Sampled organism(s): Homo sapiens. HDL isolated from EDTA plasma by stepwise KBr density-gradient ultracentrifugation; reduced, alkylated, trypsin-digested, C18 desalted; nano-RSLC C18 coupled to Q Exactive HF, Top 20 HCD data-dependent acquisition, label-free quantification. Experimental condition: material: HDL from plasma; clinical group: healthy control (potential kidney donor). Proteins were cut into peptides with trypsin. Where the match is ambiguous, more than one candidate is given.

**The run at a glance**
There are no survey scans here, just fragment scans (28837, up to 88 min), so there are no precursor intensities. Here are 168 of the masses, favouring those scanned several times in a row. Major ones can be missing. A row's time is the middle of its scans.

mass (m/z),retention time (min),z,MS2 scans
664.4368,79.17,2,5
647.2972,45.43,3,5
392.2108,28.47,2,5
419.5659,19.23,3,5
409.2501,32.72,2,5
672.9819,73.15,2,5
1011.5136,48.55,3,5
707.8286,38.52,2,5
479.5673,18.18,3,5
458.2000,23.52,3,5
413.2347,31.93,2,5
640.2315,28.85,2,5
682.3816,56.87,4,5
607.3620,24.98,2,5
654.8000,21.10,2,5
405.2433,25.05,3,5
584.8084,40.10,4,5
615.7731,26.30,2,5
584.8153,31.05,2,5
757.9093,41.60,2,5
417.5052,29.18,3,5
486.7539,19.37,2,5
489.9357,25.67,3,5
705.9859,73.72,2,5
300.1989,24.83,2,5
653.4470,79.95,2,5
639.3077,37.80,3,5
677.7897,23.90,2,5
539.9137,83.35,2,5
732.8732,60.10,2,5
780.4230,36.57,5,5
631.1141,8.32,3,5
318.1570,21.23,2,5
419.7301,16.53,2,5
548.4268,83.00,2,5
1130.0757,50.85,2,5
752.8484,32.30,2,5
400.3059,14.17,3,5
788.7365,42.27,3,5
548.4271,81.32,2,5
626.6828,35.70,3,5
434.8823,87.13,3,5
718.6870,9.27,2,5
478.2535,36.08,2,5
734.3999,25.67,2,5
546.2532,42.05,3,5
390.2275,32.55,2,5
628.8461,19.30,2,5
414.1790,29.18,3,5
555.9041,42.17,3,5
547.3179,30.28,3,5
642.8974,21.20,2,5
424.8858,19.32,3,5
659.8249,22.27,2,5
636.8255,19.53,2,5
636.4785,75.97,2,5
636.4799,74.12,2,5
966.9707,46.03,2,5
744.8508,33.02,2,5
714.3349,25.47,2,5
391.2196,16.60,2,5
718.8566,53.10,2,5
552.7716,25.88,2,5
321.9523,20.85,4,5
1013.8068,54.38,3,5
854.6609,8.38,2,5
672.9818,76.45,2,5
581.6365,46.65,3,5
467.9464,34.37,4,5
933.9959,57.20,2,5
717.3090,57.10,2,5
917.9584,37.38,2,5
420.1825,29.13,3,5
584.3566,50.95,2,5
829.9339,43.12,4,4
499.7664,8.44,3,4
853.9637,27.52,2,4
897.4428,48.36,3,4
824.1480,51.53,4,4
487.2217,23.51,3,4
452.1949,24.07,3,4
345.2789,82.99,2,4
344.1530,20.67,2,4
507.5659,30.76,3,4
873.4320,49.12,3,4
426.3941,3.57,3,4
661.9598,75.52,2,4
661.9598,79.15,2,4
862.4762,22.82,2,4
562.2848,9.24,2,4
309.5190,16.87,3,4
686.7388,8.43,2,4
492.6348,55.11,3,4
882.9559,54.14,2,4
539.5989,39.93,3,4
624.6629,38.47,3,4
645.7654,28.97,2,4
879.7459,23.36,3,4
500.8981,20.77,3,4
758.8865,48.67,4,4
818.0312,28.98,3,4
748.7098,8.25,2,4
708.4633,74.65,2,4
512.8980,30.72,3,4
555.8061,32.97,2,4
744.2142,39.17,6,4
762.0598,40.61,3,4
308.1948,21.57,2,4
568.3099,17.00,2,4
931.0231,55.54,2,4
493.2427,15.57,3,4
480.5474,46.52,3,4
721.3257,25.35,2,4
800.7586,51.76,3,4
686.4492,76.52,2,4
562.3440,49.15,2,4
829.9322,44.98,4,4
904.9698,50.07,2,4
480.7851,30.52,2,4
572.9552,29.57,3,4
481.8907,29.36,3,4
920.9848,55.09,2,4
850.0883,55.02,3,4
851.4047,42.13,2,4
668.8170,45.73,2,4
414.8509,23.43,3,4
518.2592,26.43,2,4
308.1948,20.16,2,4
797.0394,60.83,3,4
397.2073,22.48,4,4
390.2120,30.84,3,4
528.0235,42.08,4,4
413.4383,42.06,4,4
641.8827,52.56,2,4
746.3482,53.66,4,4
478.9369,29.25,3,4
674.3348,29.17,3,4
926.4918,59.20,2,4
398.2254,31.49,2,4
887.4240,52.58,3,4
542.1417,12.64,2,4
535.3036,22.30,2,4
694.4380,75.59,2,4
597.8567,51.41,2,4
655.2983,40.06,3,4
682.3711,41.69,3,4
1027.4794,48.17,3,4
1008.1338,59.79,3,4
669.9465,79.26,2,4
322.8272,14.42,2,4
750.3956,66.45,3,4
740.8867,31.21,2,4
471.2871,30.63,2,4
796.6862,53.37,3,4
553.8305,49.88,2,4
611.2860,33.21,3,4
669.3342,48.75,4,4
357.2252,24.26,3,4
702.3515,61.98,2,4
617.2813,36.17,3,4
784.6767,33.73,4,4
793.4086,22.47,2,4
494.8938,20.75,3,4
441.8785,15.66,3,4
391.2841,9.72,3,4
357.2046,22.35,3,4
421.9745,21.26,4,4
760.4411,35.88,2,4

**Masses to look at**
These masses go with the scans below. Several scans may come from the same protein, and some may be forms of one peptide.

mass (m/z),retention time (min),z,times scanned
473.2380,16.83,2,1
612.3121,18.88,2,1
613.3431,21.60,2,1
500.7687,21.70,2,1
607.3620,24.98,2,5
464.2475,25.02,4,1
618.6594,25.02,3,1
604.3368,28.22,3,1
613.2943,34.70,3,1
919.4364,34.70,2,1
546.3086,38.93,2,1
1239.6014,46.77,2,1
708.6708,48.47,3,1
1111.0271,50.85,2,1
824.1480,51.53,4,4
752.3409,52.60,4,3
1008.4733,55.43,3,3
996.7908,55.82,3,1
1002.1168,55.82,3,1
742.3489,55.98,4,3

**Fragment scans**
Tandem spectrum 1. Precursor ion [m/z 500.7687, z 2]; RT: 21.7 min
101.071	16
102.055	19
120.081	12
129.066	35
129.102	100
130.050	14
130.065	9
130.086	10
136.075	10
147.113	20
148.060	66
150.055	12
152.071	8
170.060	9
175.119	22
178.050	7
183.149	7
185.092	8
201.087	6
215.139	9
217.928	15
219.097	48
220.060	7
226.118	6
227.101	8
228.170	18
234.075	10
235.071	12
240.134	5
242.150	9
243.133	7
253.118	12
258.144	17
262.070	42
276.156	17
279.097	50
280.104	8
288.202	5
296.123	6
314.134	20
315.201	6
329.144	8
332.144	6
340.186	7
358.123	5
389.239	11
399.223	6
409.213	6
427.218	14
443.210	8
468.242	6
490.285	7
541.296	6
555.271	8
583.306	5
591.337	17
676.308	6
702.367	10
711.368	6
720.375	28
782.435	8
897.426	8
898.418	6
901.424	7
Peak identities: 148.060 = y1 +E, 219.097 = y2 +A, 228.170 = b2 +VK, 315.201 = b3 +S, 541.296 = b5 +PE, 782.435 = b7 +LQ, 130.050 = y1-H2O, 201.087 = y2-H2O, 329.144 = y3-H2O, 443.210 = y4-NH3, 296.123 = int(SPE-H2O), 314.134 = int(SPE), 340.186 = int(PEL), 427.218 = int(SPEL), 468.242 = int(PELQ), 101.071 = imm(Q), 102.055 = imm(E)
Suggested sequence: VKSPELQAE
Assignment confidence: confident, 99%
Source protein: Apolipoprotein A-II (APOA2, P02652)

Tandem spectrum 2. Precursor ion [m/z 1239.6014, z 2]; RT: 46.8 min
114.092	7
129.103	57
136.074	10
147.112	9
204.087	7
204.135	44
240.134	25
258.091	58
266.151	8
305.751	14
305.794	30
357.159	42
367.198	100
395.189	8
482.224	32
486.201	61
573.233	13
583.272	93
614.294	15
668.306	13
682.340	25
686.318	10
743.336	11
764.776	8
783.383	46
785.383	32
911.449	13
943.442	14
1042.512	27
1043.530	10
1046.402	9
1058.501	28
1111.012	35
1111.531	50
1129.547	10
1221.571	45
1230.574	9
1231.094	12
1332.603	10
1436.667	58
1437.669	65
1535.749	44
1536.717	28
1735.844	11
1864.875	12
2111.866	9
Peak identities: 147.112 = y1 +K, 204.135 = y2 +G, 367.198 = y3 +Y, 482.224 = y4 +D, 583.272 = y5 +T, 682.340 = y6 +V, 783.383 = y7 +T, 911.449 = y8 +Q, 1058.501 = y9 +F, 1221.571 = y10 +Y, 1436.667 = y12 +SQ, 1535.749 = y13 +V, 1735.844 = y15 +SL, 1864.875 = y16 +E, 1111.012 = y19 2+ +PC[Carbamidomethyl]V, 614.294 = b5, 743.336 = b6 +E, 943.442 = b8 +SL, 1042.512 = b9 +V, 1129.547 = b10 +S, 129.103 = y1-H2O, 1332.603 = y11-NH3, 240.134 = b2-H2O, 1111.531 = b10-H2O, 1230.574 = parent-H2O 2+, 1231.094 = parent-NH3 2+, 258.091 = int(PC[Carbamidomethyl]), 357.159 = int(PC[Carbamidomethyl]V), 486.201 = int(EPC[Carbamidomethyl]V), 573.233 = int(PC[Carbamidomethyl]VES), 686.318 = int(PC[Carbamidomethyl]VESL), 136.074 = imm(Y), 1437.669 = y12 13C
Suggested sequence: KEPC[Carbamidomethyl]VESLVSQYFQTVTDYGK
Assignment confidence: confident, 99%
Source protein: Apolipoprotein A-II (APOA2, P02652)

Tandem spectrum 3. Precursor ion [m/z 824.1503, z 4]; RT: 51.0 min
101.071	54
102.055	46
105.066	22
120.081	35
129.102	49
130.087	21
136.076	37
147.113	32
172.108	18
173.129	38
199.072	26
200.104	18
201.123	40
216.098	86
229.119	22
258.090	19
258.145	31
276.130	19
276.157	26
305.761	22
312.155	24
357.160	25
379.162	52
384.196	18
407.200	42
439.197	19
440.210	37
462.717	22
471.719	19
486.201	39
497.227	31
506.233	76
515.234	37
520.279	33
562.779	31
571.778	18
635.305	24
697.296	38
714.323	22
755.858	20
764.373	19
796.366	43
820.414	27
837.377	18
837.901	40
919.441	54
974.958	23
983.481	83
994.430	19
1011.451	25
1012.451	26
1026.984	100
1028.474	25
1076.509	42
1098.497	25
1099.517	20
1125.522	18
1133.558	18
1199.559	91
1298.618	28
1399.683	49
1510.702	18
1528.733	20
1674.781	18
Peak identities: 147.113 = y1 +K, 276.157 = y2 +E, 407.200 = y3 +M, 520.279 = y4 +L, 635.305 = y5 +D, 820.414 = y7 +GK, 983.481 = y8 +Y, 1098.497 = y9 +D, 1199.559 = y10 +T, 1298.618 = y11 +V, 1399.683 = y12 +T, 764.373 = y13 2+ +Q, 1674.781 = y14 +F, 837.901 = y14 2+, 919.441 = y15 2+ +Y, 1026.984 = y17 2+ +SQ, 1076.509 = y18 2+ +V, 200.104 = b2 +QA, 714.323 = b6, 471.719 = b8 2+ +VE, 515.234 = b9 2+ +S, 571.778 = b10 2+ +L, 129.102 = y1-H2O, 130.087 = y1-NH3, 258.145 = y2-H2O, 1510.702 = y13-NH3, 755.858 = y13-NH3 2+, 974.958 = y16-NH3 2+, 440.210 = b4-NH3, 697.296 = b6-NH3, 796.366 = b7-NH3, 462.717 = b8-H2O 2+, 1011.451 = b9-H2O, 1012.451 = b9-NH3, 506.233 = b9-H2O 2+, 1125.522 = b10-NH3, 562.779 = b10-H2O 2+, 101.071 = a1, 172.108 = a2, 173.129 = int(SL-CO), 201.123 = int(SL), 216.098 = int(SQ), 229.119 = int(VE), 258.090 = int(PC[Carbamidomethyl]), 357.160 = int(PC[Carbamidomethyl]V), 379.162 = int(SQY), 439.197 = int(QYF), 486.201 = int(EPC[Carbamidomethyl]V), 102.055 = imm(E), 120.081 = imm(F), 136.076 = imm(Y)
Suggested sequence: QAKEPC[Carbamidomethyl]VESLVSQYFQTVTDYGKDLMEK
Assignment confidence: confident, 99%
Source protein: Apolipoprotein A-II (APOA2, P02652)

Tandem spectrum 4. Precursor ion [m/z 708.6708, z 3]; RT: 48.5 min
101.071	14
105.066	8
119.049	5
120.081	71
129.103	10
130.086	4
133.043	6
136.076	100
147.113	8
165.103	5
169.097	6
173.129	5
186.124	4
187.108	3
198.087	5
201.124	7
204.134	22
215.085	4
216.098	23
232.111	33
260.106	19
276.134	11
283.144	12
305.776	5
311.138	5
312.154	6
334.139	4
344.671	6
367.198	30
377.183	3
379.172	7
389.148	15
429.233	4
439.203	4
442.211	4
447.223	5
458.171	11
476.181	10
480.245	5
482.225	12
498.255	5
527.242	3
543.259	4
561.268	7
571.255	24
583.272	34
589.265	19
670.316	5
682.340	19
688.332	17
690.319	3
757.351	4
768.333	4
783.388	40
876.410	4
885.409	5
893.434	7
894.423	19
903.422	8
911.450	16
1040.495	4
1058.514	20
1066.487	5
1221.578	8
Compared with scan 2, the neutral mass is about 354.20 Da lighter. Recurring here: scan 2's y3, y4, y5, y6, y7, y8, y9 and y10. Moved by the same mass: scan 2's b6 to 389.148 (b3 here).
Peak identities: 147.113 = y1 +K, 204.134 = y2 +G, 367.198 = y3 +Y, 482.225 = y4 +D, 583.272 = y5 +T, 682.340 = y6 +V, 783.388 = y7 +T, 911.450 = y8 +Q, 1058.514 = y9 +F, 1221.578 = y10 +Y, 260.106 = b2 +C[Carbamidomethyl]V, 389.148 = b3 +E, 476.181 = b4 +S, 589.265 = b5 +L, 688.332 = b6 +V, 903.422 = b8 +SQ, 1066.487 = b9 +Y, 129.103 = y1-H2O, 130.086 = y1-NH3, 186.124 = y2-H2O, 187.108 = y2-NH3, 893.434 = y8-H2O, 894.423 = y8-NH3, 447.223 = y8-H2O 2+, 458.171 = b4-H2O, 571.255 = b5-H2O, 757.351 = b7-H2O, 885.409 = b8-H2O, 133.043 = a1, 232.111 = a2, 561.268 = a5, 173.129 = int(SL-CO), 198.087 = int(SQ-H2O), 201.124 = int(SL), 216.098 = int(SQ), 276.134 = int(FQ), 283.144 = int(YF-CO), 311.138 = int(YF), 377.183 = int(FQT), 429.233 = int(VESL), 101.071 = imm(Q), 120.081 = imm(F), 136.076 = imm(Y)
Suggested sequence: C[Carbamidomethyl]VESLVSQYFQTVTDYGK
Assignment confidence: confident, 99%
Source protein: Apolipoprotein A-II (APOA2, P02652)

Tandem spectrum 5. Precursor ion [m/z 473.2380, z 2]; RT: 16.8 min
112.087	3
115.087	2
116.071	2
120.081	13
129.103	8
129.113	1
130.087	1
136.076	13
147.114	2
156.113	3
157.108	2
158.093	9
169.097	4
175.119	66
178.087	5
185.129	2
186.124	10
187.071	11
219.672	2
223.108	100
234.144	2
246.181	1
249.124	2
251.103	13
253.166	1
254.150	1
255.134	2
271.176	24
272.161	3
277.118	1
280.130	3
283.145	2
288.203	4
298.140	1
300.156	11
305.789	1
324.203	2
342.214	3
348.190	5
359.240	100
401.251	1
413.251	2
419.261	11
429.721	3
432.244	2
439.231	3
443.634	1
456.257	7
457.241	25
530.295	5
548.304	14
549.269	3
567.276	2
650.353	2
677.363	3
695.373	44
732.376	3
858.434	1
Peak identities: 147.114 = y1 +K, 234.144 = y2 +S, 419.261 = y3 +K[Carbamidomethyl], 548.304 = y4 +E, 695.373 = y5 +F, 348.190 = y5 2+, 858.434 = y6 +Y, 429.721 = y6 2+, 251.103 = b2 +SY, 129.103 = y1-H2O, 130.087 = y1-NH3, 401.251 = y3-H2O, 530.295 = y4-H2O, 677.363 = y5-H2O, 223.108 = a2, 249.124 = int(FE-CO), 277.118 = int(FE), 549.269 = int(FEK[Carbamidomethyl]S), 120.081 = imm(F), 136.076 = imm(Y)
Suggested sequence: SYFEK[Carbamidomethyl]SK
Assignment confidence: leaning, 75%
Close rivals: none of these (doubtful, 25%)
Source protein: Apolipoprotein A-II (APOA2, P02652), if the peptide is right

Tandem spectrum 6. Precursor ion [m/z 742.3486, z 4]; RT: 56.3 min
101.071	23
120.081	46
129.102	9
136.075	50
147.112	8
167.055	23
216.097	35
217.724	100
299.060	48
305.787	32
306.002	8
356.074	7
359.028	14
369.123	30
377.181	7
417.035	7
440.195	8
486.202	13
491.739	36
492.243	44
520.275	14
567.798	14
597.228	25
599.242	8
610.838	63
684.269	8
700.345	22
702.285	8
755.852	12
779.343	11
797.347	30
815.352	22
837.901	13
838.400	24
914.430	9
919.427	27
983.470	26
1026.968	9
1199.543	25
Compared with scan 3, the neutral mass is about 327.21 Da lighter. Recurring here: that scan's y1, y4, y8, y10, y14 2+, y15 2+ and y17 2+.
Peak identities: 147.112 = y1 +K, 520.275 = y4 +LME, 983.470 = y8, 492.243 = y8 2+, 1199.543 = y10 +TD, 700.345 = y12 2+ +TV, 837.901 = y14 2+ +FQ, 919.427 = y15 2+ +Y, 1026.968 = y17 2+ +SQ, 486.202 = b4, 702.285 = b6 +ES, 815.352 = b7 +L, 914.430 = b8 +V, 129.102 = y1-H2O, 755.852 = y13-NH3 2+, 369.123 = b3-H2O, 597.228 = b5-H2O, 684.269 = b6-H2O, 797.347 = b7-H2O, 216.097 = int(SQ), 377.181 = int(FQT), 101.071 = imm(Q), 120.081 = imm(F), 136.075 = imm(Y), 838.400 = y14 2+ 13C
Suggested sequence: EPC[Carbamidomethyl]VESLVSQYFQTVTDYGKDLMEK
Assignment confidence: fairly confident, 90%
Source protein: Apolipoprotein A-II (APOA2, P02652)

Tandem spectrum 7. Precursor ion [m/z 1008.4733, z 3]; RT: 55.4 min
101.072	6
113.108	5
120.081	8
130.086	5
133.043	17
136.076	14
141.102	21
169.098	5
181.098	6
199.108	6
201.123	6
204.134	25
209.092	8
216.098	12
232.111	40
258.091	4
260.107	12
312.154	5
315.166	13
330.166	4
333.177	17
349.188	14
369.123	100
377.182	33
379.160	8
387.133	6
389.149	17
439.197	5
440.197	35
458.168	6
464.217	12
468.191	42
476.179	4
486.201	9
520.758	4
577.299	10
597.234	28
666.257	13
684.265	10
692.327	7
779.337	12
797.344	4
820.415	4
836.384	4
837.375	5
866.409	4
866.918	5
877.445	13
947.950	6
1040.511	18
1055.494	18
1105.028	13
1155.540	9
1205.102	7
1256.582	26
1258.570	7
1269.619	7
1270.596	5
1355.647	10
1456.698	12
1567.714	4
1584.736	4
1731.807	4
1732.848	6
Peak identities: 333.177 = y2 +E[Carbamidomethyl]K, 464.217 = y3 +M, 577.299 = y4 +L, 692.327 = y5 +D, 820.415 = y6 +K, 877.445 = y7 +G, 1040.511 = y8 +Y, 520.758 = y8 2+, 1155.540 = y9 +D, 1256.582 = y10 +T, 1355.647 = y11 +V, 1456.698 = y12 +T, 1584.736 = y13 +Q, 1731.807 = y14 +F, 866.409 = y14 2+, 947.950 = y15 2+ +Y, 1055.494 = y17 2+ +SQ, 1105.028 = y18 2+ +V, 1205.102 = y20 2+ +SL, 1269.619 = y21 2+ +E, 387.133 = b3 +EPC[Carbamidomethyl], 486.201 = b4 +V, 1567.714 = b13, 130.086 = y1-NH3, 315.166 = y2-H2O, 209.092 = b2-H2O, 369.123 = b3-H2O, 468.191 = b4-H2O, 597.234 = b5-H2O, 684.265 = b6-H2O, 797.344 = b7-H2O, 199.108 = a2, 201.123 = int(SL), 216.098 = int(SQ), 232.111 = int(C[Carbamidomethyl]V-CO), 258.091 = int(PC[Carbamidomethyl]), 260.107 = int(C[Carbamidomethyl]V), 312.154 = int(ESL-H2O), 330.166 = int(ESL), 349.188 = int(YGK), 377.182 = int(FQT), 379.160 = int(SQY), 389.149 = int(C[Carbamidomethyl]VE), 439.197 = int(QYF), 476.179 = int(C[Carbamidomethyl]VES), 101.072 = imm(Q), 120.081 = imm(F), 133.043 = imm(C(cam)), 136.076 = imm(Y), 866.918 = y14 2+ 13C
Suggested sequence: EPC[Carbamidomethyl]VESLVSQYFQTVTDYGKDLME[Carbamidomethyl]K
Assignment confidence: tentative, 40%
Close rivals: EPC[Carbamidomethyl]VESLVSQYFQTVTDYGKDLMEK[Carbamidomethyl] (doubtful, 35%); none of these (doubtful, 25%)
Localization is not certain.
Source protein: Apolipoprotein A-II (APOA2, P02652), if the peptide is right

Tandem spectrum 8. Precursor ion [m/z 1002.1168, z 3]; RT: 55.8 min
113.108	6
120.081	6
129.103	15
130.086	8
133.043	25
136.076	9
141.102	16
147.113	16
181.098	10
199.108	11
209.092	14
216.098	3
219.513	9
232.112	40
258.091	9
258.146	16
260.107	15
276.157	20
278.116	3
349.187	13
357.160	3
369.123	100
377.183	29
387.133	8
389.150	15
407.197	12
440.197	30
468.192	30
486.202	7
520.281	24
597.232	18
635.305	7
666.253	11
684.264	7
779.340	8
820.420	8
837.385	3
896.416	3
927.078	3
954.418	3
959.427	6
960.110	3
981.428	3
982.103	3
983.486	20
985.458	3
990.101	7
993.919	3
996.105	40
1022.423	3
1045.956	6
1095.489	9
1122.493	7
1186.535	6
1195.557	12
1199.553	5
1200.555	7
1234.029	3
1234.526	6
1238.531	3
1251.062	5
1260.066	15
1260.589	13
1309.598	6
Against scan 6, the neutral mass is about 37.96 Da heavier. Shared peaks include scan 6's b4, y1, y4 and y8. Shifted by that mass, divided by the ion's charge: that scan's y17 2+ to 1045.956.
Peak identities: 147.113 = y1 +K, 276.157 = y2 +E, 407.197 = y3 +M, 520.281 = y4 +L, 635.305 = y5 +D, 820.420 = y7 +GK, 983.486 = y8 +Y, 1045.956 = y17 2+, 1095.489 = y18 2+ +V, 1195.557 = y20 2+ +SL, 1260.066 = y21 2+ +E, 1309.598 = y22 2+ +V, 387.133 = b3 +EPC[Carbamidomethyl], 486.202 = b4 +V, 129.103 = y1-H2O, 130.086 = y1-NH3, 258.146 = y2-H2O, 993.919 = y16-NH3 2+, 1186.535 = y20-H2O 2+, 1251.062 = y21-H2O 2+, 209.092 = b2-H2O, 369.123 = b3-H2O, 468.192 = b4-H2O, 597.232 = b5-H2O, 684.264 = b6-H2O, 896.416 = b8-H2O, 1234.029 = b21-H2O 2+, 1234.526 = b21-NH3 2+, 199.108 = a2, 996.105 = parent-H2O 3+, 216.098 = int(SQ), 232.112 = int(C[Carbamidomethyl]V-CO), 258.091 = int(PC[Carbamidomethyl]), 260.107 = int(C[Carbamidomethyl]V), 349.187 = int(YGK), 357.160 = int(PC[Carbamidomethyl]V), 377.183 = int(FQT), 389.150 = int(C[Carbamidomethyl]VE), 120.081 = imm(F), 133.043 = imm(C(cam)), 136.076 = imm(Y)
Suggested sequence: EPC[Carbamidomethyl]VESLVSQYFQTVTDYGKDLMEK plus a potassium ion in place of a proton (+37.956 Da), site not determined
Assignment confidence: fairly confident, 90%
Source protein: Apolipoprotein A-II (APOA2, P02652)

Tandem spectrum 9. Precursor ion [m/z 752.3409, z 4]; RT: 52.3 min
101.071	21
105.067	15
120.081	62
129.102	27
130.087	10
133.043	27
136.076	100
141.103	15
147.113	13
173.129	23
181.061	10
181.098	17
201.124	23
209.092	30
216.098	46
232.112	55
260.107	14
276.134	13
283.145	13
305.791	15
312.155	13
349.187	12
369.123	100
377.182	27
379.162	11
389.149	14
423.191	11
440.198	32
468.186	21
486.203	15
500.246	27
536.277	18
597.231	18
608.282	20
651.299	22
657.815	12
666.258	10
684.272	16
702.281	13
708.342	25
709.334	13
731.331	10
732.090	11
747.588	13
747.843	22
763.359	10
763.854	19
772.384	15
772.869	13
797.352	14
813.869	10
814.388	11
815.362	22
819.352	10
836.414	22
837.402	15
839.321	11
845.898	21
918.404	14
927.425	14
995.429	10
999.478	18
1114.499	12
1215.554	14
Peak identities: -
Suggested sequence: no reliable match

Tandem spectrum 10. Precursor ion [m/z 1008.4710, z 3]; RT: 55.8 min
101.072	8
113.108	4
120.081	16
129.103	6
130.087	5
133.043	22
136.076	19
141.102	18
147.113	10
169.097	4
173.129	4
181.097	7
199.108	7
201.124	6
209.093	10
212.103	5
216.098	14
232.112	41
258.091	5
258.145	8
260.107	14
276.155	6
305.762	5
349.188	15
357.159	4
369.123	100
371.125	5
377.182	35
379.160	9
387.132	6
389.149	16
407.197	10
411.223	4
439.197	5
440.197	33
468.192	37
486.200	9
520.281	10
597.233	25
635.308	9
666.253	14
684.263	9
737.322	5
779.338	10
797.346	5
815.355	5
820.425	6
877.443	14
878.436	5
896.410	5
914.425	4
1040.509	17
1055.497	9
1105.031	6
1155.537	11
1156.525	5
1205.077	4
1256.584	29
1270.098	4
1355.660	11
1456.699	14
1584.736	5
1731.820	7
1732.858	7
Against scan 6, the neutral mass is about 57.03 Da heavier. Shared peaks include that scan's b4, b7, b8, y1 and y4. Shifted by that mass, divided by the ion's charge: that scan's y8 to 1040.509, y10 to 1256.584, y17 2+ to 1055.497.
Peak identities: 147.113 = y1 +K, 276.155 = y2 +E, 407.197 = y3 +M, 520.281 = y4 +L, 635.308 = y5 +D, 820.425 = y6 +K[Carbamidomethyl], 877.443 = y7 +G, 1040.509 = y8 +Y, 1155.537 = y9 +D, 1256.584 = y10 +T, 1355.660 = y11 +V, 1456.699 = y12 +T, 1584.736 = y13 +Q, 1731.820 = y14 +F, 1055.497 = y17 2+ +SQY, 1105.031 = y18 2+ +V, 1205.077 = y20 2+ +SL, 387.132 = b3 +EPC[Carbamidomethyl], 486.200 = b4 +V, 815.355 = b7 +ESL, 914.425 = b8 +V, 129.103 = y1-H2O, 130.087 = y1-NH3, 258.145 = y2-H2O, 209.093 = b2-H2O, 369.123 = b3-H2O, 468.192 = b4-H2O, 597.233 = b5-H2O, 684.263 = b6-H2O, 797.346 = b7-H2O, 896.410 = b8-H2O, 199.108 = a2, 173.129 = int(SL-CO), 201.124 = int(SL), 216.098 = int(SQ), 232.112 = int(C[Carbamidomethyl]V-CO), 258.091 = int(PC[Carbamidomethyl]), 260.107 = int(C[Carbamidomethyl]V), 357.159 = int(PC[Carbamidomethyl]V), 377.182 = int(FQT), 379.160 = int(SQY), 389.149 = int(C[Carbamidomethyl]VE), 439.197 = int(QYF), 101.072 = imm(Q), 120.081 = imm(F), 133.043 = imm(C(cam)), 136.076 = imm(Y)
Suggested sequence: EPC[Carbamidomethyl]VESLVSQYFQTVTDYGK[Carbamidomethyl]DLMEK
Assignment confidence: fairly confident, 85%
Close rivals: none of these (doubtful, 15%)
Source protein: Apolipoprotein A-II (APOA2, P02652)

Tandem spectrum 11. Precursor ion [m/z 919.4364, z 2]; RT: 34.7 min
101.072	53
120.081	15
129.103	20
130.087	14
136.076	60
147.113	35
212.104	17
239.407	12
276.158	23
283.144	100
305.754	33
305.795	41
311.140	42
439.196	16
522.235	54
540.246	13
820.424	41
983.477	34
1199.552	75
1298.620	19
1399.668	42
Compared with scan 6, the neutral mass is about 1128.51 Da lighter. Shared peaks include scan 6's y1, y8 and y10.
Peak identities: 147.113 = y1 +K, 276.158 = y2 +E, 820.424 = y7, 983.477 = y8 +Y, 1199.552 = y10 +TD, 1298.620 = y11 +V, 1399.668 = y12 +T, 311.140 = b2 +YF, 439.196 = b3 +Q, 540.246 = b4 +T, 129.103 = y1-H2O, 130.087 = y1-NH3, 522.235 = b4-H2O, 283.144 = a2, 101.072 = imm(Q), 120.081 = imm(F), 136.076 = imm(Y)
Suggested sequence: YFQTVTDYGKDLMEK
Assignment confidence: confident, 99%
Source protein: Apolipoprotein A-II (APOA2, P02652)

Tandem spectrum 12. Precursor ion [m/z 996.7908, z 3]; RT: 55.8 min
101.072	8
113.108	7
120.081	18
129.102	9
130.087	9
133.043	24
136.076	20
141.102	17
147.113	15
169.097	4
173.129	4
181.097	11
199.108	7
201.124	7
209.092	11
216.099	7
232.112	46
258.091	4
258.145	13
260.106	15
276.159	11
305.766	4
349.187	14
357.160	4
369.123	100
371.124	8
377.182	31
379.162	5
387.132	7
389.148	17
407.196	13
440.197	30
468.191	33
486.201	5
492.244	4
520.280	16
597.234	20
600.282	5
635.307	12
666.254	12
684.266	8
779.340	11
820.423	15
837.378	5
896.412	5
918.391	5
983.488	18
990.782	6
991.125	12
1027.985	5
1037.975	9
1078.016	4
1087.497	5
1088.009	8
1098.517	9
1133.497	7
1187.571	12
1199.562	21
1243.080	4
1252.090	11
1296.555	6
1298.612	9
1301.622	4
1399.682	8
Peak identities: -
Suggested sequence: not identified

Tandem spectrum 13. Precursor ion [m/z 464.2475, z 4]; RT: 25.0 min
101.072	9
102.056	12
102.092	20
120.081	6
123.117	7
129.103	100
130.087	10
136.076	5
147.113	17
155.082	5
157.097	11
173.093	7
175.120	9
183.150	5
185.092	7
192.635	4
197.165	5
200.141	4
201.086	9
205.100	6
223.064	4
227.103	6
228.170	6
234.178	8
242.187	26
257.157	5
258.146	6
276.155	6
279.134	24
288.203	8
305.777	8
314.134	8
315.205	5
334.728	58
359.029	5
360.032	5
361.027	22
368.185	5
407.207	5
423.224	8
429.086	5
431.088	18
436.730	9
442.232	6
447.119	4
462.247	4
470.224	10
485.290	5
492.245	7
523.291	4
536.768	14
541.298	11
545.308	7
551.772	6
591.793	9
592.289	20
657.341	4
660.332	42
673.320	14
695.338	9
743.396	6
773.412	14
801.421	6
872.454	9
Compared with scan 1, this peptide measures about 853.44 Da heavier. Shared peaks include that scan's b2, b3 and b5.
Peak identities: 147.113 = y1 +K, 276.155 = y2 +E, 423.224 = y3 +F, 673.320 = y5 +SY, 801.421 = y6 +K, 872.454 = y7 +A, 436.730 = y7 2+, 536.768 = y9 2+ +AE, 657.341 = y11 2+ +LQ, 228.170 = b2 +VK, 315.205 = b3 +S, 541.298 = b5 +PE, 129.103 = y1-H2O, 130.087 = y1-NH3, 258.146 = y2-H2O, 492.245 = y8-H2O 2+, 591.793 = y10-H2O 2+, 592.289 = y10-NH3 2+, 523.291 = b5-H2O, 314.134 = int(SPE), 442.232 = int(KSPE), 101.072 = imm(Q), 102.056 = imm(E), 120.081 = imm(F), 136.076 = imm(Y)
Suggested sequence: VKSPELQAEAKSYFEK
Assignment confidence: confident, 99%
Source protein: Apolipoprotein A-II (APOA2, P02652)

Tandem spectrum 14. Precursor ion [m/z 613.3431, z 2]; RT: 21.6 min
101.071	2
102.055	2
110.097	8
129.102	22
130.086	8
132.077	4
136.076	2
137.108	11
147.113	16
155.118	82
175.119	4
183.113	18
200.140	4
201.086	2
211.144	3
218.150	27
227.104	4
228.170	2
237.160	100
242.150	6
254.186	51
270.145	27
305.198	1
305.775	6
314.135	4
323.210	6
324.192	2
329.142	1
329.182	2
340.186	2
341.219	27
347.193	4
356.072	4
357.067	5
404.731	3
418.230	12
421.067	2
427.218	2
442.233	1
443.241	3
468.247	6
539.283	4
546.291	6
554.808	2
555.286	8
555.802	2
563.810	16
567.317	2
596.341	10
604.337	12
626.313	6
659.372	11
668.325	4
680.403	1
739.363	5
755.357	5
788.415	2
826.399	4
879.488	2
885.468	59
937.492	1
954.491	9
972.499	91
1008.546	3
Peak identities: 147.113 = y1 +K, 218.150 = y2 +A, 347.193 = y3 +E, 418.230 = y4 +A, 546.291 = y5 +Q, 659.372 = y6 +L, 788.415 = y7 +E, 885.468 = y8 +P, 443.241 = y8 2+, 972.499 = y9 +S, 254.186 = b2 +[Delta:H(2)C(2)]-VK, 341.219 = b3 +S, 567.317 = b5 +PE, 680.403 = b6 +L, 404.731 = b7 2+ +Q, 879.488 = b8 +A, 1008.546 = b9 +E, 129.102 = y1-H2O, 130.086 = y1-NH3, 200.140 = y2-H2O, 329.182 = y3-H2O, 954.491 = y9-H2O, 237.160 = b2-NH3, 323.210 = b3-H2O, 324.192 = b3-NH3, 604.337 = parent-H2O 2+, 201.086 = int(AE), 227.104 = int(PE), 242.150 = int(LQ), 314.135 = int(SPE), 340.186 = int(PEL), 427.218 = int(SPEL), 442.233 = int(KSPE), 468.247 = int(PELQ), 539.283 = int(PELQA), 668.325 = int(PELQAE), 101.071 = imm(Q), 102.055 = imm(E)
Suggested sequence: [Delta:H(2)C(2)]-VKSPELQAEAK
Assignment confidence: leaning, 80%
Close rivals: none of these (doubtful, 20%)
Source protein: Apolipoprotein A-II (APOA2, P02652), if the peptide is right

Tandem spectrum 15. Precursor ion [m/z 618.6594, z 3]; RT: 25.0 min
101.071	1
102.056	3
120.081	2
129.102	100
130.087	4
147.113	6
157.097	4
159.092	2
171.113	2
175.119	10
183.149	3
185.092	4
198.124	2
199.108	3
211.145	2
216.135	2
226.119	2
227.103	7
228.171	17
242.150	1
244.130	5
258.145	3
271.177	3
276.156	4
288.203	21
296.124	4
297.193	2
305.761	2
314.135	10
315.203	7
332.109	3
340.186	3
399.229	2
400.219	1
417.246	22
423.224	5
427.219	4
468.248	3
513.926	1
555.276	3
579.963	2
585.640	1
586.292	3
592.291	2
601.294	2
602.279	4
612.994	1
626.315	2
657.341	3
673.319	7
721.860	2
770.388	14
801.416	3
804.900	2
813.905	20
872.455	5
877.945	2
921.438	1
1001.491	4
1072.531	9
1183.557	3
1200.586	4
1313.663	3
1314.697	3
The same neutral mass as scan 13, in a different charge state and at about the same time. Recurring here: scan 13's b3, y1, y2, y3, y5, y6, y7 and y11 2+.
Peak identities: 147.113 = y1 +K, 276.156 = y2 +E, 423.224 = y3 +F, 586.292 = y4 +Y, 673.319 = y5 +S, 801.416 = y6 +K, 872.455 = y7 +A, 1001.491 = y8 +E, 1072.531 = y9 +A, 1200.586 = y10 +Q, 1313.663 = y11 +L, 657.341 = y11 2+, 721.860 = y12 2+ +E, 770.388 = y13 2+ +P, 513.926 = y13 3+, 813.905 = y14 2+ +S, 877.945 = y15 2+ +K, 585.640 = y15 3+, 228.171 = b2 +VK, 315.203 = b3 +S, 129.102 = y1-H2O, 130.087 = y1-NH3, 258.145 = y2-H2O, 1183.557 = y10-NH3, 592.291 = y10-NH3 2+, 804.900 = y14-H2O 2+, 211.145 = b2-NH3, 297.193 = b3-H2O, 296.124 = int(SPE-H2O), 314.135 = int(SPE), 340.186 = int(PEL), 400.219 = int(AEAK), 427.219 = int(SPEL), 468.248 = int(PELQ), 101.071 = imm(Q), 102.056 = imm(E), 120.081 = imm(F)
Suggested sequence: VKSPELQAEAKSYFEK
Assignment confidence: confident, 99%
Source protein: Apolipoprotein A-II (APOA2, P02652)

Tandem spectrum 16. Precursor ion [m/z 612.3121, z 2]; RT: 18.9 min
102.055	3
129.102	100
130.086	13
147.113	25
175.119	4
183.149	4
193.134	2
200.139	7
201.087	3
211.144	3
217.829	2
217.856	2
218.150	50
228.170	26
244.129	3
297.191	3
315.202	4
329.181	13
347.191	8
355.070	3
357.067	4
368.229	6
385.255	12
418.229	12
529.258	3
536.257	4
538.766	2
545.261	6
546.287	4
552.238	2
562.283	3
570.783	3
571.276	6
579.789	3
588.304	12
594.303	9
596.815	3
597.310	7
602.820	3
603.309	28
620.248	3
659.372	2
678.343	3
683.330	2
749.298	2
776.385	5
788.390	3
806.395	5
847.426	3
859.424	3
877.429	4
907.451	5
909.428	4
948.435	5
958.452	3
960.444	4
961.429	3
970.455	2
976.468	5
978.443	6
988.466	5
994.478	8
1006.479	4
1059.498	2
Compared with scan 15, this peptide measures about 630.35 Da lighter. Recurring here: scan 15's b2, b3 and y1.
Peak identities: 147.113 = y1 +K, 218.150 = y2 +A, 347.191 = y3 +E, 418.229 = y4 +A, 546.287 = y5 +Q, 659.372 = y6 +L, 909.428 = y8 +PE[Cation:Al], 228.170 = b2 +VK, 315.202 = b3 +S, 678.343 = b6 +PE[Cation:Al]L, 806.395 = b7 +Q, 877.429 = b8 +A, 1006.479 = b9 +E, 129.102 = y1-H2O, 130.086 = y1-NH3, 200.139 = y2-H2O, 329.181 = y3-H2O, 529.258 = y5-NH3, 978.443 = y9-H2O, 211.144 = b2-NH3, 297.191 = b3-H2O, 788.390 = b7-H2O, 859.424 = b8-H2O, 988.466 = b9-H2O, 1059.498 = b10-H2O, 603.309 = parent-H2O 2+, 201.087 = int(AE), 102.055 = imm(E)
Suggested sequence: VKSPELQAEAK + an aluminium ion in place of three protons (+23.958 Da) (site open)
Assignment confidence: fairly confident, 90%
Source protein: Apolipoprotein A-II (APOA2, P02652)

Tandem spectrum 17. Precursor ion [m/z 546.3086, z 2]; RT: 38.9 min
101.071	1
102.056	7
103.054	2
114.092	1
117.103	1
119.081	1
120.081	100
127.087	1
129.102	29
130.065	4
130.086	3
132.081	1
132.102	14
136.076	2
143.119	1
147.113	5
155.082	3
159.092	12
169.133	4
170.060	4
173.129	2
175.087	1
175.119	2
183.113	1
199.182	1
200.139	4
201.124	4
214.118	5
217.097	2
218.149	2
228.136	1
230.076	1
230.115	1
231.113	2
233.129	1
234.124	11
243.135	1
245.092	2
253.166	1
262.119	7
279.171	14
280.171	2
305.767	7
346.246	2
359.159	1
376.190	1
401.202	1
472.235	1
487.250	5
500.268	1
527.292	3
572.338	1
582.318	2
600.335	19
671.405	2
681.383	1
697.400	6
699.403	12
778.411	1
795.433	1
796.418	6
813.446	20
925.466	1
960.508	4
Peak identities: 132.102 = y1 +L, 279.171 = y2 +F, 200.139 = b2 +KA, 487.250 = b5 +GTE, 600.335 = b6 +L, 699.403 = b7 +V, 813.446 = b8 +N, 960.508 = b9 +F, 114.092 = y1-H2O, 376.190 = y3-NH3, 183.113 = b2-NH3, 795.433 = b8-H2O, 796.418 = b8-NH3, 572.338 = a6, 671.405 = a7, 214.118 = int(VN), 230.115 = int(AGT), 234.124 = int(NF-CO), 243.135 = int(EL), 262.119 = int(NF), 359.159 = int(AGTE), 401.202 = int(GTEL), 102.056 = imm(E), 120.081 = imm(F)
Suggested sequence: KAGTELVNFL
Assignment confidence: confident, 99%
Source protein: Apolipoprotein A-II (APOA2, P02652)

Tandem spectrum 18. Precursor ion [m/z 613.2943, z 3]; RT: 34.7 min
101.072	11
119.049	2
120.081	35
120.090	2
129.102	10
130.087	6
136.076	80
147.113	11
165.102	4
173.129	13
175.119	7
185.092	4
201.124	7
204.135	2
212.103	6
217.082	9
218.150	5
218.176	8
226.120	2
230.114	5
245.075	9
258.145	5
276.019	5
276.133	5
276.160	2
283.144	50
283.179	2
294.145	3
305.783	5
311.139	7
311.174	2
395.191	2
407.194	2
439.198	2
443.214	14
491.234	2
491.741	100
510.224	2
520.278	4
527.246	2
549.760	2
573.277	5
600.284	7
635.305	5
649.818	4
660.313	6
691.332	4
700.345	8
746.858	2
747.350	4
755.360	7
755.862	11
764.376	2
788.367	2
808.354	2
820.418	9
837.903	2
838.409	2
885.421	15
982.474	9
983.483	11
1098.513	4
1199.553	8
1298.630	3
The same neutral mass as scan 11, in a different charge state and at about the same time. Shared peaks include scan 11's b2, b3, y1, y2, y7, y8, y10 and y11.
Peak identities: 147.113 = y1 +K, 276.160 = y2 +E, 407.194 = y3 +M, 520.278 = y4 +L, 635.305 = y5 +D, 820.418 = y7 +GK, 983.483 = y8 +Y, 1098.513 = y9 +D, 549.760 = y9 2+, 1199.553 = y10 +T, 600.284 = y10 2+, 1298.630 = y11 +V, 649.818 = y11 2+, 700.345 = y12 2+ +T, 764.376 = y13 2+ +Q, 837.903 = y14 2+ +F, 311.139 = b2 +YF, 439.198 = b3 +Q, 129.102 = y1-H2O, 130.087 = y1-NH3, 258.145 = y2-H2O, 691.332 = y12-H2O 2+, 755.360 = y13-H2O 2+, 755.862 = y13-NH3 2+, 283.144 = a2, 173.129 = int(TV-CO), 201.124 = int(TV), 212.103 = int(QT-H2O), 217.082 = int(TD), 230.114 = int(QT), 276.133 = int(FQ), 101.072 = imm(Q), 120.081 = imm(F), 136.076 = imm(Y), 838.409 = y14 2+ 13C
Suggested sequence: YFQTVTDYGKDLMEK
Assignment confidence: confident, 99%
Source protein: Apolipoprotein A-II (APOA2, P02652)

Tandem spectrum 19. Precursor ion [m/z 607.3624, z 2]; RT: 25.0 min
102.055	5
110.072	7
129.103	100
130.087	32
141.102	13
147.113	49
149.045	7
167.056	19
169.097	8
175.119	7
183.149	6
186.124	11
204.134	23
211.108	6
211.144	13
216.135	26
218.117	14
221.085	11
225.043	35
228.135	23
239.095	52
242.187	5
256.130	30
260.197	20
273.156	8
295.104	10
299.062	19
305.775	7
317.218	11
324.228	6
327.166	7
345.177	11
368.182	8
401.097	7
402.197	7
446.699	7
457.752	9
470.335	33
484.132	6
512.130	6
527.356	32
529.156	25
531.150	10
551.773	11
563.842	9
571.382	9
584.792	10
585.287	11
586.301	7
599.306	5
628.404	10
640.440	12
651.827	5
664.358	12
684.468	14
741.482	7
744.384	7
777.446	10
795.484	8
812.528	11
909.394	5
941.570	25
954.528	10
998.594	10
Peak identities: 147.113 = y1 +K, 260.197 = y2 +I, 470.335 = y4 +PL, 571.382 = y5 +T, 684.468 = y6 +L, 812.528 = y7 +Q, 941.570 = y8 +E, 273.156 = b2 +[Carbamidomethyl]-SK, 402.197 = b3 +E, 744.384 = b6 +QLT, 954.528 = b8 +PL, 129.103 = y1-H2O, 130.087 = y1-NH3, 242.187 = y2-H2O, 256.130 = b2-NH3, 324.228 = int(PLI), 102.055 = imm(E)
Suggested sequence: [Carbamidomethyl]-SKEQLTPLIK
Assignment confidence: doubtful, 35%
Close rivals: SK[Carbamidomethyl]EQLTPLIK (doubtful, 35%); none of these (doubtful, 30%)
Localization is not certain.
Source protein: Apolipoprotein A-II (APOA2, P02652), if the peptide is right

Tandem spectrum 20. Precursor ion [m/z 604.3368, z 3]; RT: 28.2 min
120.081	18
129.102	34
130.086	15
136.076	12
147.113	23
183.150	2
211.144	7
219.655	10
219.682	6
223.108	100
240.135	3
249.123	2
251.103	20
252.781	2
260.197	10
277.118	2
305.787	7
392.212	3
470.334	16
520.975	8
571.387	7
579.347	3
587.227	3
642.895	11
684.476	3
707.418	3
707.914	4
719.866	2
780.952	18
Peak identities: 147.113 = y1 +K, 260.197 = y2 +I, 470.334 = y4 +PL, 571.387 = y5 +T, 642.895 = y11 2+, 707.418 = y12 2+ +E, 780.952 = y13 2+ +F, 520.975 = y13 3+, 251.103 = b2 +SY, 719.866 = b12 2+, 129.102 = y1-H2O, 130.086 = y1-NH3, 223.108 = a2, 183.150 = int(PL-CO), 211.144 = int(PL), 249.123 = int(FE-CO), 277.118 = int(FE), 120.081 = imm(F), 136.076 = imm(Y), 707.914 = y12 2+ 13C
Suggested sequence: SYFEKSKEQLTPLIK
Assignment confidence: confident, 99%
Source protein: Apolipoprotein A-II (APOA2, P02652)

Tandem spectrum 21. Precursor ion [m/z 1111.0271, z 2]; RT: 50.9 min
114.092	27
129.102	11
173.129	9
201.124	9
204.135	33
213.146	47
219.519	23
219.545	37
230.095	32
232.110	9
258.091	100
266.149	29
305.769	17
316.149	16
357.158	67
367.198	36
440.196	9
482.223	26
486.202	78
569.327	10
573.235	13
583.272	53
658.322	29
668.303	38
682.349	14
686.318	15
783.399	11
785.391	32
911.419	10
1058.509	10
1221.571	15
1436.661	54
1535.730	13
Compared with scan 4, this peptide measures about 97.05 Da heavier. The peaks in common include scan 4's y2, y3, y4, y5, y6, y7, y9 and y10. Moved by the same mass: that scan's b2 to 357.158 (b3 here), b3 to 486.202 (b4 here), b4 to 573.235 (b5 here), b5 to 686.318 (b6 here), b6 to 785.391 (b7 here).
Peak identities: 204.135 = y2 +GK, 367.198 = y3 +Y, 482.223 = y4 +D, 583.272 = y5 +T, 682.349 = y6 +V, 783.399 = y7 +T, 1058.509 = y9 +FQ, 1221.571 = y10 +Y, 1436.661 = y12 +SQ, 1535.730 = y13 +V, 258.091 = b2 +PC[Carbamidomethyl], 357.158 = b3 +V, 486.202 = b4 +E, 573.235 = b5 +S, 686.318 = b6 +L, 785.391 = b7 +V, 129.102 = y1-H2O, 668.303 = b6-H2O, 230.095 = a2, 658.322 = a6, 173.129 = int(SL-CO), 201.124 = int(SL), 316.149 = int(VES)
Suggested sequence: PC[Carbamidomethyl]VESLVSQYFQTVTDYGK
Assignment confidence: confident, 99%
Source protein: Apolipoprotein A-II (APOA2, P02652)

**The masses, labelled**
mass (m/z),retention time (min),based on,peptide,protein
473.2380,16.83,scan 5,SYFEK[Carbamidomethyl]SK (uncertain),"APOA2, if the peptide is right"
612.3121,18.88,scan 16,VKSPELQAEAK with an aluminium ion in place of three protons (+23.958 Da) (unlocalised),APOA2
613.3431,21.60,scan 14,[Delta:H(2)C(2)]-VKSPELQAEAK (uncertain),"APOA2, if the peptide is right"
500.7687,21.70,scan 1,VKSPELQAE,APOA2
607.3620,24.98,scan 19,[Carbamidomethyl]-SKEQLTPLIK (only a guess),"APOA2, if the peptide is right"
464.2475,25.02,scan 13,VKSPELQAEAKSYFEK,APOA2
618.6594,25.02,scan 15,VKSPELQAEAKSYFEK,APOA2
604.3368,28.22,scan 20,SYFEKSKEQLTPLIK,APOA2
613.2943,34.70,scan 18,YFQTVTDYGKDLMEK,APOA2
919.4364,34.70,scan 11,YFQTVTDYGKDLMEK,APOA2
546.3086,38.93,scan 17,KAGTELVNFL,APOA2
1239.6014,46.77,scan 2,KEPC[Carbamidomethyl]VESLVSQYFQTVTDYGK,APOA2
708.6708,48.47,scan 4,C[Carbamidomethyl]VESLVSQYFQTVTDYGK,APOA2
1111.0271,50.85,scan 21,PC[Carbamidomethyl]VESLVSQYFQTVTDYGK,APOA2
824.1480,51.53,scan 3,QAKEPC[Carbamidomethyl]VESLVSQYFQTVTDYGKDLMEK,APOA2
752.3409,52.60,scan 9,not assigned,-
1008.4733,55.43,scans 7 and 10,EPC[Carbamidomethyl]VESLVSQYFQTVTDYGK[Carbamidomethyl]DLMEK,APOA2
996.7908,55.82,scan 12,not assigned,-
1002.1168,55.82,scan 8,EPC[Carbamidomethyl]VESLVSQYFQTVTDYGKDLMEK with a potassium ion in place of a proton (+37.956 Da); the site is not settled,APOA2
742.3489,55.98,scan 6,EPC[Carbamidomethyl]VESLVSQYFQTVTDYGKDLMEK,APOA2

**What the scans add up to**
- Scans 1, 2, 3, 4, 6, 8, 10, 11, 13, 15, 16, 17, 18, 20 and 21: 11 peptides of Apolipoprotein A-II (APOA2, P02652). These scans cover residues 24-87 of its 100 residues. Scans 5, 7, 14 and 19 may belong here too.